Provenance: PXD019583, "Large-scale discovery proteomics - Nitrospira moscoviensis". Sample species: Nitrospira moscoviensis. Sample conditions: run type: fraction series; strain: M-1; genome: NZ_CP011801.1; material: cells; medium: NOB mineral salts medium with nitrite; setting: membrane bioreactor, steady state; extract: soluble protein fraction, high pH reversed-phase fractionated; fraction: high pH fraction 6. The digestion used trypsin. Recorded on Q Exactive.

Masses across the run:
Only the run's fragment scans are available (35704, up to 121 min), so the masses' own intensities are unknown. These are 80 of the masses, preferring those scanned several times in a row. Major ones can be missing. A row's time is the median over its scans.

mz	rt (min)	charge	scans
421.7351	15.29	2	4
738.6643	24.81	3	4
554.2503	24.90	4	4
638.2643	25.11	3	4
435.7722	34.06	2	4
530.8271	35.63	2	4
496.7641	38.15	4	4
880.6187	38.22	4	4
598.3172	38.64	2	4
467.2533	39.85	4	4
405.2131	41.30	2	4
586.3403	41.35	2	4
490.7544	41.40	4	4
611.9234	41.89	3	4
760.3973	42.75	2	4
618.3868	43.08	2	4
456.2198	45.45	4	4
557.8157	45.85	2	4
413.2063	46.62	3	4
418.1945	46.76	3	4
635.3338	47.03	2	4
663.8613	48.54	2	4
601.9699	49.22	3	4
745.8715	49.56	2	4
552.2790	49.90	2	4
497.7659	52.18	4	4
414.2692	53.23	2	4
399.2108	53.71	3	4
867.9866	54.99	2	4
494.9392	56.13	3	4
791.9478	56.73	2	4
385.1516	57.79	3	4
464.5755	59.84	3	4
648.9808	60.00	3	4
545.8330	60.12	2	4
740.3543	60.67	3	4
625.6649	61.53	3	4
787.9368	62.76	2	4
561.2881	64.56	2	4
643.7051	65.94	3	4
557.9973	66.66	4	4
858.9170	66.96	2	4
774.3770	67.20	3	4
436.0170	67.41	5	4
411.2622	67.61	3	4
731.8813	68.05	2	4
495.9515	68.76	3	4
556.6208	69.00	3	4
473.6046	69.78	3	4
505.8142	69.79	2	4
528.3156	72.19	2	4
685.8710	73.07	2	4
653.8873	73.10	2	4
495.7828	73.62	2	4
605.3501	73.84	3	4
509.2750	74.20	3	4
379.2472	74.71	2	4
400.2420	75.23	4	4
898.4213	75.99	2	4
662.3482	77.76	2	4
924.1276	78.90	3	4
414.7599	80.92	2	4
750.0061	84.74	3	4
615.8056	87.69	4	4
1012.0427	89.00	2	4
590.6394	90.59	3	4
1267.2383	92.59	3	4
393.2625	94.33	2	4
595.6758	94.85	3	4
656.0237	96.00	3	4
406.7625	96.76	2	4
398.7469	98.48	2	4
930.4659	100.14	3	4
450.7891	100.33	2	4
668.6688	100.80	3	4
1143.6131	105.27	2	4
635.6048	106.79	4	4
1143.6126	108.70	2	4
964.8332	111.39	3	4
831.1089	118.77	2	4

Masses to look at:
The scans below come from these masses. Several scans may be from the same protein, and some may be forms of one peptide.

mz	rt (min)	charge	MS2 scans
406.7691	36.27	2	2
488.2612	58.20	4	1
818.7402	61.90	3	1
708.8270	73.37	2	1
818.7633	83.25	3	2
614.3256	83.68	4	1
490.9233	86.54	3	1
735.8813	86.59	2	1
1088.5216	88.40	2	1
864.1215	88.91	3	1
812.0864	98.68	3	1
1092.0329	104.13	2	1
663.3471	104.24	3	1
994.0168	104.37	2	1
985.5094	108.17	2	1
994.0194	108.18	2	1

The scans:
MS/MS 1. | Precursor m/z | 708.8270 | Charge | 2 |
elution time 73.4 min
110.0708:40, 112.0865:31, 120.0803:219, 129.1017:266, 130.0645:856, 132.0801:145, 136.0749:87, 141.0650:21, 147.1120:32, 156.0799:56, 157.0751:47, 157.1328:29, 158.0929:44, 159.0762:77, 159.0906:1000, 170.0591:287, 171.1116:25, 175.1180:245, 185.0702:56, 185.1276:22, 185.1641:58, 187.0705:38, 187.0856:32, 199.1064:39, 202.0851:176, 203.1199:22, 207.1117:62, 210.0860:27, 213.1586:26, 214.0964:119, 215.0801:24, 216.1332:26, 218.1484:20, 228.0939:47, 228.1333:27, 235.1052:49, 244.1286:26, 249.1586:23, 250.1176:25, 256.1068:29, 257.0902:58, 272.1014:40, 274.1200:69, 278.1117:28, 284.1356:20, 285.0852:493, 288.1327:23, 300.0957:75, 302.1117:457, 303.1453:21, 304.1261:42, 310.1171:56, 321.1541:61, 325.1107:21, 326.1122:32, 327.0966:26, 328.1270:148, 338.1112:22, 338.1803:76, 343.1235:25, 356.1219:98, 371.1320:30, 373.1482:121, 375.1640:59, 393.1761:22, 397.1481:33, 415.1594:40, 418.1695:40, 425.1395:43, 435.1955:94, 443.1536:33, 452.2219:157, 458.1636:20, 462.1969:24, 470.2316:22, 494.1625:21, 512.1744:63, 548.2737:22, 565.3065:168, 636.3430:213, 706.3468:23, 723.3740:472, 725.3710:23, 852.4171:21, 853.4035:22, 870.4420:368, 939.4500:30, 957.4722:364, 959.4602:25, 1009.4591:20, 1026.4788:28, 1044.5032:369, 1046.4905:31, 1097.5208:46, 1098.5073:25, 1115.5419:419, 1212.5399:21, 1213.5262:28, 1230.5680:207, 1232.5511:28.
Sequences that fit:
1. WDASSFSAINYR (confident, 99%)
Source protein: Putative Vitamin B12 transporter BtuB (NITMOv2_1830, A0A0K2GBC1)
Peaks accounted for: immonium R-NH3 = 112.09, immonium F = 120.08, immonium Y = 136.07, int. AS-H2O = 141.07, int. AI-CO = 157.13, y1-NH3 = 158.09, int. AS = 159.08, immonium W = 159.09, y1 = 175.12, int. AI = 185.13, int. DA = 187.07, int. SF-CO = 207.11, int. IN = 228.13, int. SF = 235.11, int. NY-CO = 250.12, a2 = 274.12, int. NY = 278.11, b2 = 302.11, y2-NH3 = 321.15, y2 = 338.18, b3 = 373.15, int. ASSF = 393.18, y3-NH3 = 435.20, y3 = 452.22, y8-H2O^2 = 470.23, y4-NH3 = 548.27, y4 = 565.31, y5 = 636.34, y6-NH3 = 706.35, y6 = 723.37, y7 = 870.44, y8 = 957.47, y9 = 1044.50, y10-NH3 = 1098.51, y10 = 1115.54, y11 = 1230.57

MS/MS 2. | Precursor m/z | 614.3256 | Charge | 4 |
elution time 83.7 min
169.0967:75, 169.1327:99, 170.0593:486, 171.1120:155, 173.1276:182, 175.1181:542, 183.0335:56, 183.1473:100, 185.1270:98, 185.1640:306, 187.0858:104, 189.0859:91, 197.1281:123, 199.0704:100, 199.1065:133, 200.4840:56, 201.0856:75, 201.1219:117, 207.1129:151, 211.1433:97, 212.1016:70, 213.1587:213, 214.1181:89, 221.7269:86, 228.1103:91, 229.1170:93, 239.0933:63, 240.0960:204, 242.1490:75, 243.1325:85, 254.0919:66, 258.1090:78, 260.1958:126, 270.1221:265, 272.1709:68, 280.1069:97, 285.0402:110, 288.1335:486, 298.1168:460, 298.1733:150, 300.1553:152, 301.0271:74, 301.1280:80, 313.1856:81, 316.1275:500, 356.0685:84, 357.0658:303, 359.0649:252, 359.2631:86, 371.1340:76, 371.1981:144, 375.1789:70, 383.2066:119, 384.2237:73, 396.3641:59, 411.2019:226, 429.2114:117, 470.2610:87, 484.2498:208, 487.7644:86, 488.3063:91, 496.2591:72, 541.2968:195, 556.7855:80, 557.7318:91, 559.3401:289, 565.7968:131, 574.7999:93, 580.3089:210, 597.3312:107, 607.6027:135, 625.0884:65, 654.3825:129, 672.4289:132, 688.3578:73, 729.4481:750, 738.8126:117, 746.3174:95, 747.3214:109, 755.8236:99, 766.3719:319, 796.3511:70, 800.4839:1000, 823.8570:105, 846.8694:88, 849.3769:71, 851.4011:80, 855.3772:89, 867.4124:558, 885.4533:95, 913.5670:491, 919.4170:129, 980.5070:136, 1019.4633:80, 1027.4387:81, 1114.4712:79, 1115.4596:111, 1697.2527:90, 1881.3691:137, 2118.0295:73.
Sequences that fit:
1. TPVPVEHLTSSVQVITGEYIER (fairly confident, 90%)
Source protein: Putative Vitamin B12 transporter BtuB (NITMOv2_1830, A0A0K2GBC1)
Peaks accounted for: a2 = 171.11, y1 = 175.12, b2 = 199.11, b3 = 298.17, y6-NH3^2 = 375.18, b9^2 = 487.76, b11-H2O^2 = 565.80, b11^2 = 574.80, y4 = 580.31, b13^2 = 688.36, y6 = 766.37, y7 = 867.41, y8 = 980.51
Probably mixed in: EWIAGLAEVIK (2+), giving y2 = 260.20, b2 = 316.13, y3 = 359.26, b3 = 429.21, y4 = 488.31, y5 = 559.34, y6 = 672.43, y7 = 729.45, y8 = 800.48, y9 = 913.57

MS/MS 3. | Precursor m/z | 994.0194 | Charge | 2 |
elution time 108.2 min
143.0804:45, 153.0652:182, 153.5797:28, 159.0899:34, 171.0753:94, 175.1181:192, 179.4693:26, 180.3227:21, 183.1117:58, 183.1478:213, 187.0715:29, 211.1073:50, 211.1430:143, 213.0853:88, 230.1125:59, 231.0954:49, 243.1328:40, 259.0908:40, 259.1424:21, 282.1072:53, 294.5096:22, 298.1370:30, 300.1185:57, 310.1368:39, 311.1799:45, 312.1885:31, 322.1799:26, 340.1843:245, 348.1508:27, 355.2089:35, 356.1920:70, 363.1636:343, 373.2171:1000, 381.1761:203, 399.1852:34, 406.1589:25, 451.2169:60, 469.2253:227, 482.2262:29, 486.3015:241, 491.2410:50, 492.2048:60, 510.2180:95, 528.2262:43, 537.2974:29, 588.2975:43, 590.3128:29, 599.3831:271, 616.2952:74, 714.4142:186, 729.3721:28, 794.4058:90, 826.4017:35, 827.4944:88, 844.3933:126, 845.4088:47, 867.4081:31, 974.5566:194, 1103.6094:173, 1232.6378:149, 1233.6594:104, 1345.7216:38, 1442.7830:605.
Sequences that fit:
1. QVSTEPLEEFLDLLPTR (confident, 99%)
Source protein: HD/PDEase domain-containing protein (NITMOv2_3545, A0A0K2GH56)
Peaks accounted for: y1 = 175.12, int. PL-CO = 183.15, b2-NH3 = 211.11, int. PL = 211.14, int. TE-H2O = 213.09, int. TE = 231.10, int. LE = 243.13, int. EE = 259.09, y2-NH3 = 259.14, b3-NH3 = 298.14, int. LPT = 312.19, int. EPL = 340.18, y3-H2O = 355.21, y3-NH3 = 356.19, y3 = 373.22, b4-NH3 = 399.19, int. EEF = 406.16, int. EPLE = 469.23, y4 = 486.30, b5-NH3 = 528.23, y5 = 599.38, int. PLEEF = 616.30, y6 = 714.41, y7 = 827.49, b8-NH3 = 867.41, y8 = 974.56, y9 = 1103.61, y10 = 1232.64, y11 = 1345.72, y12 = 1442.78

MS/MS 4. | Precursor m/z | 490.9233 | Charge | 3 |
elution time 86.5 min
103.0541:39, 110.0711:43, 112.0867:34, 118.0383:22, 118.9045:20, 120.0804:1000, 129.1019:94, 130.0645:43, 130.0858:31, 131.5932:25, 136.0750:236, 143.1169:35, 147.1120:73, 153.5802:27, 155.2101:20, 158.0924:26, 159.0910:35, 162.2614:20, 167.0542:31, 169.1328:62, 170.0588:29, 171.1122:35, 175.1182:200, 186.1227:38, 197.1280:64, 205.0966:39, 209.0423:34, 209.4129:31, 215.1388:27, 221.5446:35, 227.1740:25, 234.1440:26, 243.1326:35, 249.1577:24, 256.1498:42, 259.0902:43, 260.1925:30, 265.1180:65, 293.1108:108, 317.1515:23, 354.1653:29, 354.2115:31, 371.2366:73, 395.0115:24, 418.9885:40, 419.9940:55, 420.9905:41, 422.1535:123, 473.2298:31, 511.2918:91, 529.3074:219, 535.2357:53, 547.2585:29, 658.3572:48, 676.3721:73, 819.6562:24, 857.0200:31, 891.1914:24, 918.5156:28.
Sequences that fit:
1. YEEILFFGTPVR (confident, 99%)
Source protein: Putative Vitamin B12 transporter BtuB (NITMOv2_1830, A0A0K2GBC1)
Peaks accounted for: immonium R-NH3 = 112.09, immonium F = 120.08, immonium Y = 136.08, y1-NH3 = 158.09, int. PV-CO = 169.13, y1 = 175.12, y3^2 = 186.12, int. PV = 197.13, int. FG = 205.10, int. EI-CO = 215.14, int. IL = 227.17, int. EI = 243.13, y5-H2O^2 = 256.15, int. EE = 259.09, a2 = 265.12, b2 = 293.11, y3-NH3 = 354.21, y3 = 371.24, b3 = 422.15, y5-H2O = 511.29, y5 = 529.31, b4 = 535.24, y6-H2O = 658.36, y6 = 676.37, y8-H2O = 918.52

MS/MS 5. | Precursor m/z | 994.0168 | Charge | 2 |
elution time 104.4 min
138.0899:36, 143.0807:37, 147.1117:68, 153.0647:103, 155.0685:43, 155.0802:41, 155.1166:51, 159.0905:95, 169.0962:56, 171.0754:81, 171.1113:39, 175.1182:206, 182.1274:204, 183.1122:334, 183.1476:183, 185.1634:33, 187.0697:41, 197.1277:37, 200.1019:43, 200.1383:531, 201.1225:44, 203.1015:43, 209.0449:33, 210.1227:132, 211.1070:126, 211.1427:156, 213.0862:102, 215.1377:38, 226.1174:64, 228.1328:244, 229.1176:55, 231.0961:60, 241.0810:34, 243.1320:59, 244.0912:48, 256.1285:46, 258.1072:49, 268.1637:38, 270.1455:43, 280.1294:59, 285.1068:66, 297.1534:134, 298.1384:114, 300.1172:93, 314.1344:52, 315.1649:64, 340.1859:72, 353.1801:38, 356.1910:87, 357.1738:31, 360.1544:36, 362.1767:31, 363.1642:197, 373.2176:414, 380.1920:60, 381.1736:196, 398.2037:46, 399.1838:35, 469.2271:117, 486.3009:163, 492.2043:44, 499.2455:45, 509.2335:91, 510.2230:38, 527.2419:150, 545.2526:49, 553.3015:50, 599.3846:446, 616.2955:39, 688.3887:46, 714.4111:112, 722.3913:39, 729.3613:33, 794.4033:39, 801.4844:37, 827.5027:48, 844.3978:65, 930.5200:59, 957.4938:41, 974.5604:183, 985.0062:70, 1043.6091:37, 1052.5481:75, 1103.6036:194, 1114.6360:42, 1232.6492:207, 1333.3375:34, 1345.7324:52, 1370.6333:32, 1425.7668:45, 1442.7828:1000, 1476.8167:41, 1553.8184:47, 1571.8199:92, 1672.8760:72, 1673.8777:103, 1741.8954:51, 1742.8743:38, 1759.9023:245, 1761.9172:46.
The same precursor as scan 3, but 4 min earlier. Shared peaks include that scan's y4, y5, y6, y8, y9, y10, y11 and y12.
Sequences that fit:
1. QVSTEPLEEFLDLLPTR (confident, 99%)
Source protein: HD/PDEase domain-containing protein (NITMOv2_3545, A0A0K2GH56)
Peaks accounted for: y1 = 175.12, int. PL-CO = 183.15, a2 = 200.14, int. LD-CO = 201.12, int. TE-CO = 203.10, b2-H2O = 210.12, b2-NH3 = 211.11, int. PL = 211.14, int. TE-H2O = 213.09, int. LE-CO = 215.14, b2 = 228.13, int. LD = 229.12, int. TE = 231.10, int. LE = 243.13, b3-H2O = 297.15, b3-NH3 = 298.14, b3 = 315.16, int. EPL = 340.19, y3-NH3 = 356.19, y3 = 373.22, b4-H2O = 398.20, b4-NH3 = 399.18, int. EPLE = 469.23, y4 = 486.30, b5-H2O = 527.24, b5 = 545.25, y5 = 599.38, int. PLEEF = 616.30, y6 = 714.41, y8 = 974.56, parent-H2O^2 = 985.01, y9 = 1103.60, y10 = 1232.65, y11 = 1345.73, b12-H2O = 1370.63, y12-NH3 = 1425.77, y12 = 1442.78, y13-H2O = 1553.82, y13 = 1571.82, y14 = 1672.88, y14 M+1 = 1673.88, y15-H2O = 1741.90, y15-NH3 = 1742.87, y15 = 1759.90

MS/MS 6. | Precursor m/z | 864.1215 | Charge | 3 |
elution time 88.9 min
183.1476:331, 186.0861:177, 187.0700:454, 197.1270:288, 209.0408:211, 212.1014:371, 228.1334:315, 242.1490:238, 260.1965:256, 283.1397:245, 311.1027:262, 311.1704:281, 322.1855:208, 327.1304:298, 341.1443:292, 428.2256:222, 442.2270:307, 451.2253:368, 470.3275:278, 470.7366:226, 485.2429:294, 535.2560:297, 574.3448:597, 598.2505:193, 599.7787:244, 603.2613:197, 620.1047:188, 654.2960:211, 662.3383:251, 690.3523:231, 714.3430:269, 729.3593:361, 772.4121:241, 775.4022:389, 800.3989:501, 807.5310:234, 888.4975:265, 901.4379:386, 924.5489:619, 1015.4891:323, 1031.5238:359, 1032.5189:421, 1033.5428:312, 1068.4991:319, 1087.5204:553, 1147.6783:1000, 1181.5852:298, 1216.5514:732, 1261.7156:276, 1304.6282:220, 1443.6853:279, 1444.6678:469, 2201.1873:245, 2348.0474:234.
Sequences that fit:
1. RSPSGPFATGEELNPDQIAHLILK (fairly confident, 90%)
Source protein: HD/PDEase domain-containing protein (NITMOv2_3545, A0A0K2GH56)
Peaks accounted for: int. GE = 187.07, int. NP = 212.10, int. LN = 228.13, int. QI = 242.15, y2 = 260.20, b6-NH3^2 = 283.14, int. IAH = 322.19, int. NPD = 327.13, int. PDQ = 341.14, b4 = 428.23, b9-H2O^2 = 442.23, b9^2 = 451.23, b10-H2O^2 = 470.74, b5 = 485.24, b11-H2O^2 = 535.26, y10^2 = 574.34, b12-H2O^2 = 599.78, b7 = 729.36, b8 = 800.40, y7 = 807.53, b9 = 901.44, b11 = 1087.52, y10 = 1147.68, b12 = 1216.55, y11 = 1261.72, b14 = 1443.69

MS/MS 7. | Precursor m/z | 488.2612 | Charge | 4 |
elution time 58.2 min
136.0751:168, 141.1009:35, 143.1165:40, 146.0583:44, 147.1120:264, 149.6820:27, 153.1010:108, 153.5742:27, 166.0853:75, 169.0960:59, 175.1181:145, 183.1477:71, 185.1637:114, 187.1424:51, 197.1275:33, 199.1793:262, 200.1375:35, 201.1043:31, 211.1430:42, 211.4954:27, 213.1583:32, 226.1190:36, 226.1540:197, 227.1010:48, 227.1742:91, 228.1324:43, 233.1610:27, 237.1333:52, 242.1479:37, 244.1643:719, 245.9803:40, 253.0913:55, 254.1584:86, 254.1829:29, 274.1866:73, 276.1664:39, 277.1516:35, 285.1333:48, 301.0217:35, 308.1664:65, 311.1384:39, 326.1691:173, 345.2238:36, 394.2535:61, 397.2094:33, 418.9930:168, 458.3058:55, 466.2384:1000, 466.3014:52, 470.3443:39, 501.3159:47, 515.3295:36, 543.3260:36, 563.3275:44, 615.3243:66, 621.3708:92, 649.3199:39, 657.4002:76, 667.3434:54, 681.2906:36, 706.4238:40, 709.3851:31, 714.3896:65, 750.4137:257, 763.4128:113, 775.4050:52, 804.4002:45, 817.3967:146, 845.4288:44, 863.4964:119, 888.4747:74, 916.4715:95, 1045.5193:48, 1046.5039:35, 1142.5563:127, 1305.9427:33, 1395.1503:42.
Sequences that fit:
1. VPFRVDMAPLDPRPDPK (leaning, 75%)
Source protein: HD/PDEase domain-containing protein (NITMOv2_3545, A0A0K2GH56), if the peptide is right
Peaks accounted for: y1 = 147.11, b2 = 197.13, y2-H2O = 226.15, y6^3 = 237.13, y2 = 244.16, b6 = 714.39, b7 = 845.43, a8 = 888.47, b8 = 916.47
Probably mixed in: ILEYLAVR (2+), giving y1 = 175.12, b2 = 227.17, y2 = 274.19, y3 = 345.22, y4 = 458.31, y5 = 621.37, y6 = 750.41, y7 = 863.50

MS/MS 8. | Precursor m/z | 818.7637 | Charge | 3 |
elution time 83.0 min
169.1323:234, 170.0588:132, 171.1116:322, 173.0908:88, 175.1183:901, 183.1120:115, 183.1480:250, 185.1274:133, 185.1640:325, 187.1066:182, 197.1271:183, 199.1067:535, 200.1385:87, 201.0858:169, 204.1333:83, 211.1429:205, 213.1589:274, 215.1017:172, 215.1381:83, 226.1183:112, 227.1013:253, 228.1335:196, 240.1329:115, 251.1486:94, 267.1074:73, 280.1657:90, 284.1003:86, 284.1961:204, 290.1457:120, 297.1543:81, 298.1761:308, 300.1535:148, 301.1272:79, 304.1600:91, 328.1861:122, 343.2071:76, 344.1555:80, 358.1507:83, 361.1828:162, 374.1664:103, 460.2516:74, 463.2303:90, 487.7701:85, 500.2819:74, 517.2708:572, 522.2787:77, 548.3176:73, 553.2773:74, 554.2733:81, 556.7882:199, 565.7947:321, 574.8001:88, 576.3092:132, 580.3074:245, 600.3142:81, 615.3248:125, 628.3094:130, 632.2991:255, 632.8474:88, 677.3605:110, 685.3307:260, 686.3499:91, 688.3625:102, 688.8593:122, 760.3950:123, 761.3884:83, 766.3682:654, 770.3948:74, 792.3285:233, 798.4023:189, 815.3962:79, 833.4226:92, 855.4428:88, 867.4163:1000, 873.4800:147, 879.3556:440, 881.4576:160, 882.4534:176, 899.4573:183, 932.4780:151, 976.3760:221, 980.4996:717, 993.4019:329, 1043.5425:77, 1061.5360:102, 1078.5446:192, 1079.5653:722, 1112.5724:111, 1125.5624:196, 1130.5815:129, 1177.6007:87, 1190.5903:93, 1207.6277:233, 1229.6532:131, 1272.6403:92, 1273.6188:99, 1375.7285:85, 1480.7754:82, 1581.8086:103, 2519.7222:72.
The same neutral mass as scan 2, at another charge. Shared peaks include that scan's b9^2, b11^2, b13^2, y1, y4, y6, y7 and y8.
Sequences that fit:
1. TPVPVEHLTSSVQVITGEYIER (confident, 99%)
Source protein: Putative Vitamin B12 transporter BtuB (NITMOv2_1830, A0A0K2GBC1)
Peaks accounted for: int. PV-CO = 169.13, a2 = 171.11, y1 = 175.12, int. VI-CO = 185.16, int. SV = 187.11, int. PV = 197.13, b2 = 199.11, int. VQ-CO = 200.14, int. VI = 213.16, int. LT = 215.14, int. VQ = 228.13, int. HL = 251.15, int. EH = 267.11, b3-H2O = 280.17, b3 = 298.18, y2 = 304.16, int. PVEH = 463.23, b9^2 = 487.77, b10-H2O^2 = 522.28, b11-H2O^2 = 565.79, b11^2 = 574.80, int. PVEHL = 576.31, y4 = 580.31, b12-H2O^2 = 615.32, int. PVEHLT = 677.36, b13^2 = 688.36, y12-NH3^2 = 688.86, b7 = 760.40, y6 = 766.37, y7 = 867.42, b8 = 873.48, y8 = 980.50, b10-H2O = 1043.54, y9 = 1079.57, b11-H2O = 1130.58, y10-NH3 = 1190.59, y10 = 1207.63, b12-H2O = 1229.65, b13 = 1375.73, y13 = 1480.78, y14 = 1581.81

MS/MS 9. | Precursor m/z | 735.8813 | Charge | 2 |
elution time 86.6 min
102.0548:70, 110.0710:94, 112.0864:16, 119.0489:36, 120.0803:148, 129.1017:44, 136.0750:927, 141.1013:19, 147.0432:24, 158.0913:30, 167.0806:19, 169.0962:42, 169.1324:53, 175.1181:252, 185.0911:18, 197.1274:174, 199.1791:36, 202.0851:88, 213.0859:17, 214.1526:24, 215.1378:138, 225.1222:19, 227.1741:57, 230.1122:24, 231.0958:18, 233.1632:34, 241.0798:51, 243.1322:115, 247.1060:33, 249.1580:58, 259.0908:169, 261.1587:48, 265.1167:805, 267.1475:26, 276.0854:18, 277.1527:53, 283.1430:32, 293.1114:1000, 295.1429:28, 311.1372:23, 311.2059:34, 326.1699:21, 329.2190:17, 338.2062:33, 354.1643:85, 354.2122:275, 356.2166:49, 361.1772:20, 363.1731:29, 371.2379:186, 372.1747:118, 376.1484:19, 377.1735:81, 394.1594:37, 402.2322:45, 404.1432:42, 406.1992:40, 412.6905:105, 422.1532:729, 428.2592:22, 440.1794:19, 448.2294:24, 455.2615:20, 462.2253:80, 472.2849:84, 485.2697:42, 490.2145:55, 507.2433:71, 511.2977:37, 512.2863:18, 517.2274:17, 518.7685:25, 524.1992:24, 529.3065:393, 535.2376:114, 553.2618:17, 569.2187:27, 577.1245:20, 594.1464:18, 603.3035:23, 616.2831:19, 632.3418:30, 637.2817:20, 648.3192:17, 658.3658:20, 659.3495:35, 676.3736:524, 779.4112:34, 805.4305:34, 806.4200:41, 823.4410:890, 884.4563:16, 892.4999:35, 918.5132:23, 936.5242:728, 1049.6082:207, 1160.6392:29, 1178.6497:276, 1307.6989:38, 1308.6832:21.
Same neutral mass as scan 4, at another charge and at about the same time. Shared peaks include that scan's b2, b3, b4, y1, y3, y5 and y6.
Sequences that fit:
1. YEEILFFGTPVR (confident, 99%)
Source protein: Putative Vitamin B12 transporter BtuB (NITMOv2_1830, A0A0K2GBC1)
Peaks accounted for: immonium E = 102.05, immonium R-NH3 = 112.09, immonium F = 120.08, immonium Y = 136.08, y1-NH3 = 158.09, int. PV-CO = 169.13, y1 = 175.12, int. PV = 197.13, int. IL-CO = 199.18, int. EI-CO = 215.14, int. EI-H2O = 225.12, int. IL = 227.17, int. EE-CO = 231.10, int. LF-CO = 233.16, int. EE-H2O = 241.08, int. EI = 243.13, int. EE = 259.09, int. LF = 261.16, a2 = 265.12, int. FF-CO = 267.15, b2 = 293.11, int. FF = 295.14, int. EIL-H2O = 338.21, int. EEI-H2O = 354.16, y3-NH3 = 354.21, int. EIL = 356.22, y3 = 371.24, int. EEI = 372.17, a3 = 394.16, b3-H2O = 404.14, b3 = 422.15, y4-NH3 = 455.26, y4 = 472.28, a4 = 507.24, y5-H2O = 511.30, b4-H2O = 517.23, y5 = 529.31, b4 = 535.24, b5 = 648.32, y6-H2O = 658.37, y6-NH3 = 659.35, y6 = 676.37, y7-H2O = 805.43, y7-NH3 = 806.42, y7 = 823.44, y8-H2O = 918.51, y8 = 936.52, y9 = 1049.61, y10-H2O = 1160.64, y10 = 1178.65, y11 = 1307.70

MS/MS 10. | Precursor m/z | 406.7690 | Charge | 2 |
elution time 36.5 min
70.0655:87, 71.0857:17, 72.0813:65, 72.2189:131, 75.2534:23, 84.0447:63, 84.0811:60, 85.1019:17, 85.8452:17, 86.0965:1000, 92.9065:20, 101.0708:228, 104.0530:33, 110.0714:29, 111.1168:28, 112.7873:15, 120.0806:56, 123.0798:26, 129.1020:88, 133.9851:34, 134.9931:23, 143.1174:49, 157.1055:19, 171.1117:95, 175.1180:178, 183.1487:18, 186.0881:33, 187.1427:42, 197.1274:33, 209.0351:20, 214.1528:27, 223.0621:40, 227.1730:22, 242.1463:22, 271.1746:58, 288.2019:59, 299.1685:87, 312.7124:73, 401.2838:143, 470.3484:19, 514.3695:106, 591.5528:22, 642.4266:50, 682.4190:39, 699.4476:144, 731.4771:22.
Sequences that fit:
1. LGQIIIR (confident, 99%)
Source protein: HD/PDEase domain-containing protein (NITMOv2_3545, A0A0K2GH56)
Peaks accounted for: immonium Q-NH3 = 84.04, immonium L/I = 86.10, immonium Q = 101.07, a2 = 143.12, b2 = 171.11, y1 = 175.12, int. GQ = 186.09, int. QI-CO = 214.15, int. II = 227.17, int. QI = 242.15, a3 = 271.17, y2 = 288.20, b3 = 299.17, y3 = 401.28, y4 = 514.37, y5 = 642.43, y6-NH3 = 682.42, y6 = 699.45

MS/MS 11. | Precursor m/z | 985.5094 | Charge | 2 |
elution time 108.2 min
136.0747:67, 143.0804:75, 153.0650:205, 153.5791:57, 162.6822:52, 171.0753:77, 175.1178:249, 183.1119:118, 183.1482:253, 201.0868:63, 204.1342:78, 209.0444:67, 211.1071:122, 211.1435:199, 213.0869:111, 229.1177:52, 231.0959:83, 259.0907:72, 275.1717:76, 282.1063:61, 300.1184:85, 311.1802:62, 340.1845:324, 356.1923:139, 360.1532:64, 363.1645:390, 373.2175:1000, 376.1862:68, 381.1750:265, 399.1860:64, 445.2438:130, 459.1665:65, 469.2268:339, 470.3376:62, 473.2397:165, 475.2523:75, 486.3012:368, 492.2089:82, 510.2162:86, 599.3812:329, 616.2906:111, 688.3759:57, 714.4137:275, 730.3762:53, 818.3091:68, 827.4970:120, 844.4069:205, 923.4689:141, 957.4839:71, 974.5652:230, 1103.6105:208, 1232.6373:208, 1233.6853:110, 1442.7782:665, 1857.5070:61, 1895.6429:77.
Compared with scan 5, the neutral mass is about 17.01 Da lighter. Shared peaks include that scan's y3, y4, y5, y6, y8, y9, y10 and y12.
Sequences that fit:
1. (pyro)-QVSTEPLEEFLDLLPTR (confident, 99%)
Source protein: HD/PDEase domain-containing protein (NITMOv2_3545, A0A0K2GH56)
Peaks accounted for: y1 = 175.12, a2 = 183.11, int. PL-CO = 183.15, b2 = 211.11, int. PL = 211.14, int. TE-H2O = 213.09, int. LD = 229.12, int. TE = 231.10, int. EE = 259.09, int. EPL = 340.18, y3-NH3 = 356.19, y3 = 373.22, int. FLD = 376.19, b4-H2O = 381.18, b4 = 399.19, int. EPLE = 469.23, y4 = 486.30, b5-H2O = 510.22, y5 = 599.38, int. PLEEF = 616.29, y6 = 714.41, y7 = 827.50, y8 = 974.57, y9 = 1103.61, y10 = 1232.64, y12 = 1442.78

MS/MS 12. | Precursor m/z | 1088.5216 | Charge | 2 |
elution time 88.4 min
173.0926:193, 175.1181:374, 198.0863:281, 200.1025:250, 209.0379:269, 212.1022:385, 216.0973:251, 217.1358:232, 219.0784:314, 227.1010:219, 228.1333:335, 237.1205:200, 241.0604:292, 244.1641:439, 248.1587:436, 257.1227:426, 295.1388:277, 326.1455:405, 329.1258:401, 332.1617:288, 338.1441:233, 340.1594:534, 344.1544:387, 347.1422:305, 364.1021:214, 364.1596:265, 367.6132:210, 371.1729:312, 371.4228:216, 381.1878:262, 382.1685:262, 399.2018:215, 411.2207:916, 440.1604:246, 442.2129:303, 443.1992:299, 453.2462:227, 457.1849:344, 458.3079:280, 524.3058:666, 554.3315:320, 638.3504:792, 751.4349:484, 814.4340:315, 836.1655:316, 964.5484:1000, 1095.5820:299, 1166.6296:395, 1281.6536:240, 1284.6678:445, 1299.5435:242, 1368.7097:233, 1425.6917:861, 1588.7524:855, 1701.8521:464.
Sequences that fit:
1. GAQSMLYGSDAMGGVINIYTK (confident, 99%)
Source protein: Putative Vitamin B12 transporter BtuB (NITMOv2_1830, A0A0K2GBC1)
Peaks accounted for: int. QS-H2O = 198.09, int. AQ = 200.10, int. QS = 216.10, int. SM = 219.08, int. IN = 228.13, y2 = 248.16, b3 = 257.12, b4-H2O = 326.15, int. SML = 332.16, b4 = 344.15, y3 = 411.22, b5-H2O = 457.18, y4 = 524.31, y5 = 638.35, y6 = 751.43, y9 = 964.55, y10 = 1095.58, y11 = 1166.63, y12 = 1281.65, y13 = 1368.71, y14 = 1425.69, y15 = 1588.75, y16 = 1701.85

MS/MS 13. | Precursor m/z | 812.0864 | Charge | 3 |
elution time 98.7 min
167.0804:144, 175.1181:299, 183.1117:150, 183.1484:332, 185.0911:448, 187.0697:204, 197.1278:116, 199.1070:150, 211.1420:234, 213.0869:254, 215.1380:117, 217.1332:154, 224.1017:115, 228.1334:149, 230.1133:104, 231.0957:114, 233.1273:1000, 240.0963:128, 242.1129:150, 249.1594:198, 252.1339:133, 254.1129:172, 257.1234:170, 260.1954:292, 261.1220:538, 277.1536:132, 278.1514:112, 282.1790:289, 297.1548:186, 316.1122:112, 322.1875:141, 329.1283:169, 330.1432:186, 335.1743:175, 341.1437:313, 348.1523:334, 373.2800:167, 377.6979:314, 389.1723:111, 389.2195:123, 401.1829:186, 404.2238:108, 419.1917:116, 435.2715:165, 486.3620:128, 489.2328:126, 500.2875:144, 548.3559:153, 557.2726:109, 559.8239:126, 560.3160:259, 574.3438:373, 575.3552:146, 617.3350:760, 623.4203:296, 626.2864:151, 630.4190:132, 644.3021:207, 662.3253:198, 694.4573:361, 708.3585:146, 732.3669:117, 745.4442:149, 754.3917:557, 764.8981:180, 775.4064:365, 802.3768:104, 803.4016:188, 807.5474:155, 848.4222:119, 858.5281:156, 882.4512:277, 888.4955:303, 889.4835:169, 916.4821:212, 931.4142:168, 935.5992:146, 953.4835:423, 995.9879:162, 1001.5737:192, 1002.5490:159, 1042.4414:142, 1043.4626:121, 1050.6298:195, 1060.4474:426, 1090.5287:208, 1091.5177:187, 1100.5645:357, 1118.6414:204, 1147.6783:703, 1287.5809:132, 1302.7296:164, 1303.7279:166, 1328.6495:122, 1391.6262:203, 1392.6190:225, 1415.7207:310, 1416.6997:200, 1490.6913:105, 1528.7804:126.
Compared with scan 6, this peptide measures about 156.11 Da lighter. The peaks in common include that scan's y2, y7, y10 and y10^2. Shifted by that mass: scan 6's b8 to 644.30 (b7 here), b11 to 931.41 (b10 here), b12 to 1060.45 (b11 here), b14 to 1287.58 (b13 here).
Sequences that fit:
1. SPSGPFATGEELNPDQIAHLILK (confident, 99%)
Source protein: HD/PDEase domain-containing protein (NITMOv2_3545, A0A0K2GH56)
Peaks accounted for: b2-H2O = 167.08, b2 = 185.09, int. PSG-H2O = 224.10, int. ATG = 230.11, int. PSG = 242.11, b3-H2O = 254.11, y2 = 260.20, int. GEE = 316.11, int. IAH = 322.19, int. PDQ = 341.14, y3 = 373.28, int. IAHL = 435.27, y4 = 486.36, int. PSGPFA = 557.27, y10^2 = 574.34, y5 = 623.42, b7-H2O = 626.29, b7 = 644.30, int. PDQIAH = 662.33, y6 = 694.46, b9 = 802.38, y7 = 807.55, b10 = 931.41, y8 = 935.60, b11-H2O = 1042.44, y9 = 1050.63, b11 = 1060.45, y10 = 1147.68, b13 = 1287.58

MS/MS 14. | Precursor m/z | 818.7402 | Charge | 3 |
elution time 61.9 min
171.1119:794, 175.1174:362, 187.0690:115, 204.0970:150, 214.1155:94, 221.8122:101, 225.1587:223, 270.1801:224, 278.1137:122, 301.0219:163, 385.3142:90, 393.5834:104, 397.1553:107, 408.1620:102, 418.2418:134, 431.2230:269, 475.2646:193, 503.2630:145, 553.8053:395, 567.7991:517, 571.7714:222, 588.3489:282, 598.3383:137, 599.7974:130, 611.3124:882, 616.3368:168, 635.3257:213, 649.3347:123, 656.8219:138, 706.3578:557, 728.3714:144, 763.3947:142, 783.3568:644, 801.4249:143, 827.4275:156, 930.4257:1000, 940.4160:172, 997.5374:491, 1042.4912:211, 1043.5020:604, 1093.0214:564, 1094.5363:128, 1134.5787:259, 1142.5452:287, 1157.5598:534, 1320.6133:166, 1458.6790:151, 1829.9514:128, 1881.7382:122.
Sequences that fit:
1. VAVTGGIRQDHYNIFGDATTYR (confident, 99%)
Source protein: Putative Vitamin B12 transporter BtuB (NITMOv2_1830, A0A0K2GBC1)
Peaks accounted for: b2 = 171.11, y1 = 175.12, int. DA = 187.07, b3 = 270.18, int. YN = 278.11, b11^2 = 567.80, y5 = 611.31, b12^2 = 649.33, b13^2 = 706.36, y7 = 783.36, b15-H2O^2 = 827.43, y8 = 930.43, b10 = 997.54, y18^2 = 1042.49, y9 = 1043.50, y19^2 = 1093.02, b11 = 1134.58, y20^2 = 1142.55, y10 = 1157.56, y11 = 1320.61

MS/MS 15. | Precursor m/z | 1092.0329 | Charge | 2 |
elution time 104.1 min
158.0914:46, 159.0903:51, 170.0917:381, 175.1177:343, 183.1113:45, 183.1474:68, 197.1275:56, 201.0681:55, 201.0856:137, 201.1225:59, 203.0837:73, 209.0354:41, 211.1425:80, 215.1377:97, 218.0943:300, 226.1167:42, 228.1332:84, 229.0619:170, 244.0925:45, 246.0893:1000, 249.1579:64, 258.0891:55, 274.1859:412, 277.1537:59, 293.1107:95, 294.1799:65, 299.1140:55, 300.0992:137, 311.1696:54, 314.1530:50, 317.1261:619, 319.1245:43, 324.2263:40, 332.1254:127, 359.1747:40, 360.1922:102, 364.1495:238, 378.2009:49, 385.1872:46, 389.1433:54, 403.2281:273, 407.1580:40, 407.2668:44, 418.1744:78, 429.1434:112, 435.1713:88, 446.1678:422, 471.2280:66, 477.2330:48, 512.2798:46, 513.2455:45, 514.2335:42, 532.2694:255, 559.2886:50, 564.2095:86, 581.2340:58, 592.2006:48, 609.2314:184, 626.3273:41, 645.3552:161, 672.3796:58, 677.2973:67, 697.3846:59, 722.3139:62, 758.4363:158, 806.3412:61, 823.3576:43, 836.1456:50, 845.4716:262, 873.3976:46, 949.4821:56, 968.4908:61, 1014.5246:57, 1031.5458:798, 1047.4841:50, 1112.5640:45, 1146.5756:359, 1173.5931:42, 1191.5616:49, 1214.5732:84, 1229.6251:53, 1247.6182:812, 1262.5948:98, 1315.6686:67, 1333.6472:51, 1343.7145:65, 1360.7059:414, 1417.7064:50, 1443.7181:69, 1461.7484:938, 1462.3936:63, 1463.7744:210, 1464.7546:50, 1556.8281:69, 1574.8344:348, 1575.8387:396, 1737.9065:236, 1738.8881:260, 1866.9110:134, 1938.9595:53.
Sequences that fit:
1. NMAEYLTLTDWSLLEEVR (confident, 99%)
Source protein: HD/PDEase domain-containing protein (NITMOv2_3545, A0A0K2GH56)
Peaks accounted for: y1-NH3 = 158.09, immonium W = 159.09, y1 = 175.12, int. SL-H2O = 183.11, int. LT-H2O = 197.13, int. AE = 201.09, int. SL = 201.12, int. MA = 203.08, int. LT = 215.14, a2 = 218.09, b2-NH3 = 229.06, b2 = 246.09, int. YL-CO = 249.16, y2 = 274.19, int. YL = 277.15, int. EY = 293.11, b3-H2O = 299.11, b3-NH3 = 300.10, b3 = 317.13, int. MAE = 332.13, int. YLT-H2O = 360.19, int. AEY = 364.15, int. YLT = 378.20, int. DWS = 389.14, y3 = 403.23, a4 = 418.17, b4-NH3 = 429.14, b4 = 446.17, int. AEYL = 477.23, y4 = 532.27, a5 = 581.23, b5-NH3 = 592.20, b5 = 609.23, y5 = 645.36, b6 = 722.31, y6 = 758.44, b7-NH3 = 806.34, b7 = 823.36, y7 = 845.47, y8-NH3 = 1014.52, y8 = 1031.55, y9 = 1146.58, y10 = 1247.62, y11 = 1360.71, y12 = 1461.75, y13-H2O = 1556.83, y13 = 1574.83, y13 M+1 = 1575.84, y14 = 1737.91

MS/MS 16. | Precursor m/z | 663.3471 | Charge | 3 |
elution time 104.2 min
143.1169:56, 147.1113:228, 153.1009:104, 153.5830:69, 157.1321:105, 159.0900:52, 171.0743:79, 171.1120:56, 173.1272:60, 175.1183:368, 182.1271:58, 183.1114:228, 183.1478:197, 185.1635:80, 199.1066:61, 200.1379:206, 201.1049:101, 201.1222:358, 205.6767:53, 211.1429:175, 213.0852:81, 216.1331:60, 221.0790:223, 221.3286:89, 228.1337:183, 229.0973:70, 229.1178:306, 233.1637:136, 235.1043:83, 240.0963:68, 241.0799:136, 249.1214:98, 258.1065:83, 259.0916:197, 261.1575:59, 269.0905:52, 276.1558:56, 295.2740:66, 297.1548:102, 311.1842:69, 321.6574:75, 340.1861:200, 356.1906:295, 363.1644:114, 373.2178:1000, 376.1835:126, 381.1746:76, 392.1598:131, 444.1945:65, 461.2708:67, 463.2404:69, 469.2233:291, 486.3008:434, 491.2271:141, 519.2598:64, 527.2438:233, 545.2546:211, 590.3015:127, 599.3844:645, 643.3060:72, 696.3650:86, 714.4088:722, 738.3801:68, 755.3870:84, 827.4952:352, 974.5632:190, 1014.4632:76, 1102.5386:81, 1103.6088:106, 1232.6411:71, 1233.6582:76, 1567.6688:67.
Sequences that fit:
1. QVSTEPLEEFLDLLPTR as its M+1 isotope (confident, 99%)
Source protein: HD/PDEase domain-containing protein (NITMOv2_3545, A0A0K2GH56)
Peaks accounted for: int. PT-CO = 171.11, y1 = 175.12, int. PL-CO = 183.15, int. PT = 199.11, a2 = 200.14, int. LD-CO = 201.12, int. PL = 211.14, b2 = 228.13, int. LD = 229.12, int. FL-CO = 233.16, int. EE-H2O = 241.08, int. EE = 259.09, int. FL = 261.16, b3-H2O = 297.15, int. EPL = 340.19, y3-NH3 = 356.19, y3 = 373.22, int. FLD = 376.18, y4 = 486.30, b5-H2O = 527.24, b5 = 545.25, y5 = 599.38, y6 = 714.41, b7 = 755.39, y7 = 827.50, y8 = 974.56, y9 = 1103.61, y10 = 1232.64

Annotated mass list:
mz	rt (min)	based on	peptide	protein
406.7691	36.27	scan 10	LGQIIIR	HD/PDEase domain-containing protein (A0A0K2GH56)
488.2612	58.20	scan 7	VPFRVDMAPLDPRPDPK (uncertain)	HD/PDEase domain-containing protein (A0A0K2GH56), if the peptide is right
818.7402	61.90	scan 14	VAVTGGIRQDHYNIFGDATTYR	Putative Vitamin B12 transporter BtuB (A0A0K2GBC1)
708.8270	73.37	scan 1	WDASSFSAINYR	Putative Vitamin B12 transporter BtuB (A0A0K2GBC1)
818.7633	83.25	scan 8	TPVPVEHLTSSVQVITGEYIER	Putative Vitamin B12 transporter BtuB (A0A0K2GBC1)
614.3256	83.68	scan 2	TPVPVEHLTSSVQVITGEYIER	Putative Vitamin B12 transporter BtuB (A0A0K2GBC1)
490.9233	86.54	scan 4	YEEILFFGTPVR	Putative Vitamin B12 transporter BtuB (A0A0K2GBC1)
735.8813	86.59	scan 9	YEEILFFGTPVR	Putative Vitamin B12 transporter BtuB (A0A0K2GBC1)
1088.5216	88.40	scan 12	GAQSMLYGSDAMGGVINIYTK	Putative Vitamin B12 transporter BtuB (A0A0K2GBC1)
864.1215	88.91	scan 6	RSPSGPFATGEELNPDQIAHLILK	HD/PDEase domain-containing protein (A0A0K2GH56)
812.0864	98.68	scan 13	SPSGPFATGEELNPDQIAHLILK	HD/PDEase domain-containing protein (A0A0K2GH56)
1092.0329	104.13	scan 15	NMAEYLTLTDWSLLEEVR	HD/PDEase domain-containing protein (A0A0K2GH56)
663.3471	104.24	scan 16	QVSTEPLEEFLDLLPTR as its M+1 isotope	HD/PDEase domain-containing protein (A0A0K2GH56)
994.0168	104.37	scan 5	QVSTEPLEEFLDLLPTR	HD/PDEase domain-containing protein (A0A0K2GH56)
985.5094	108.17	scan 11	(pyro)-QVSTEPLEEFLDLLPTR	HD/PDEase domain-containing protein (A0A0K2GH56)
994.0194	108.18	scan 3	QVSTEPLEEFLDLLPTR	HD/PDEase domain-containing protein (A0A0K2GH56)

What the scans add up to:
- Scans 1, 2, 4, 8, 9, 12 and 14: 5 peptides of Putative Vitamin B12 transporter BtuB (NITMOv2_1830, A0A0K2GBC1). These scans cover residues 51-72, 147-167, 209-220, 413-434 and 653-664 of its 674 residues.
- Scans 3, 5, 6, 10, 11, 13, 15 and 16: 5 peptides of HD/PDEase domain-containing protein (NITMOv2_3545, A0A0K2GH56). These scans cover residues 145-151, 163-186, 304-321 and 420-436 of its 472 residues. Scan 7 may belong here too.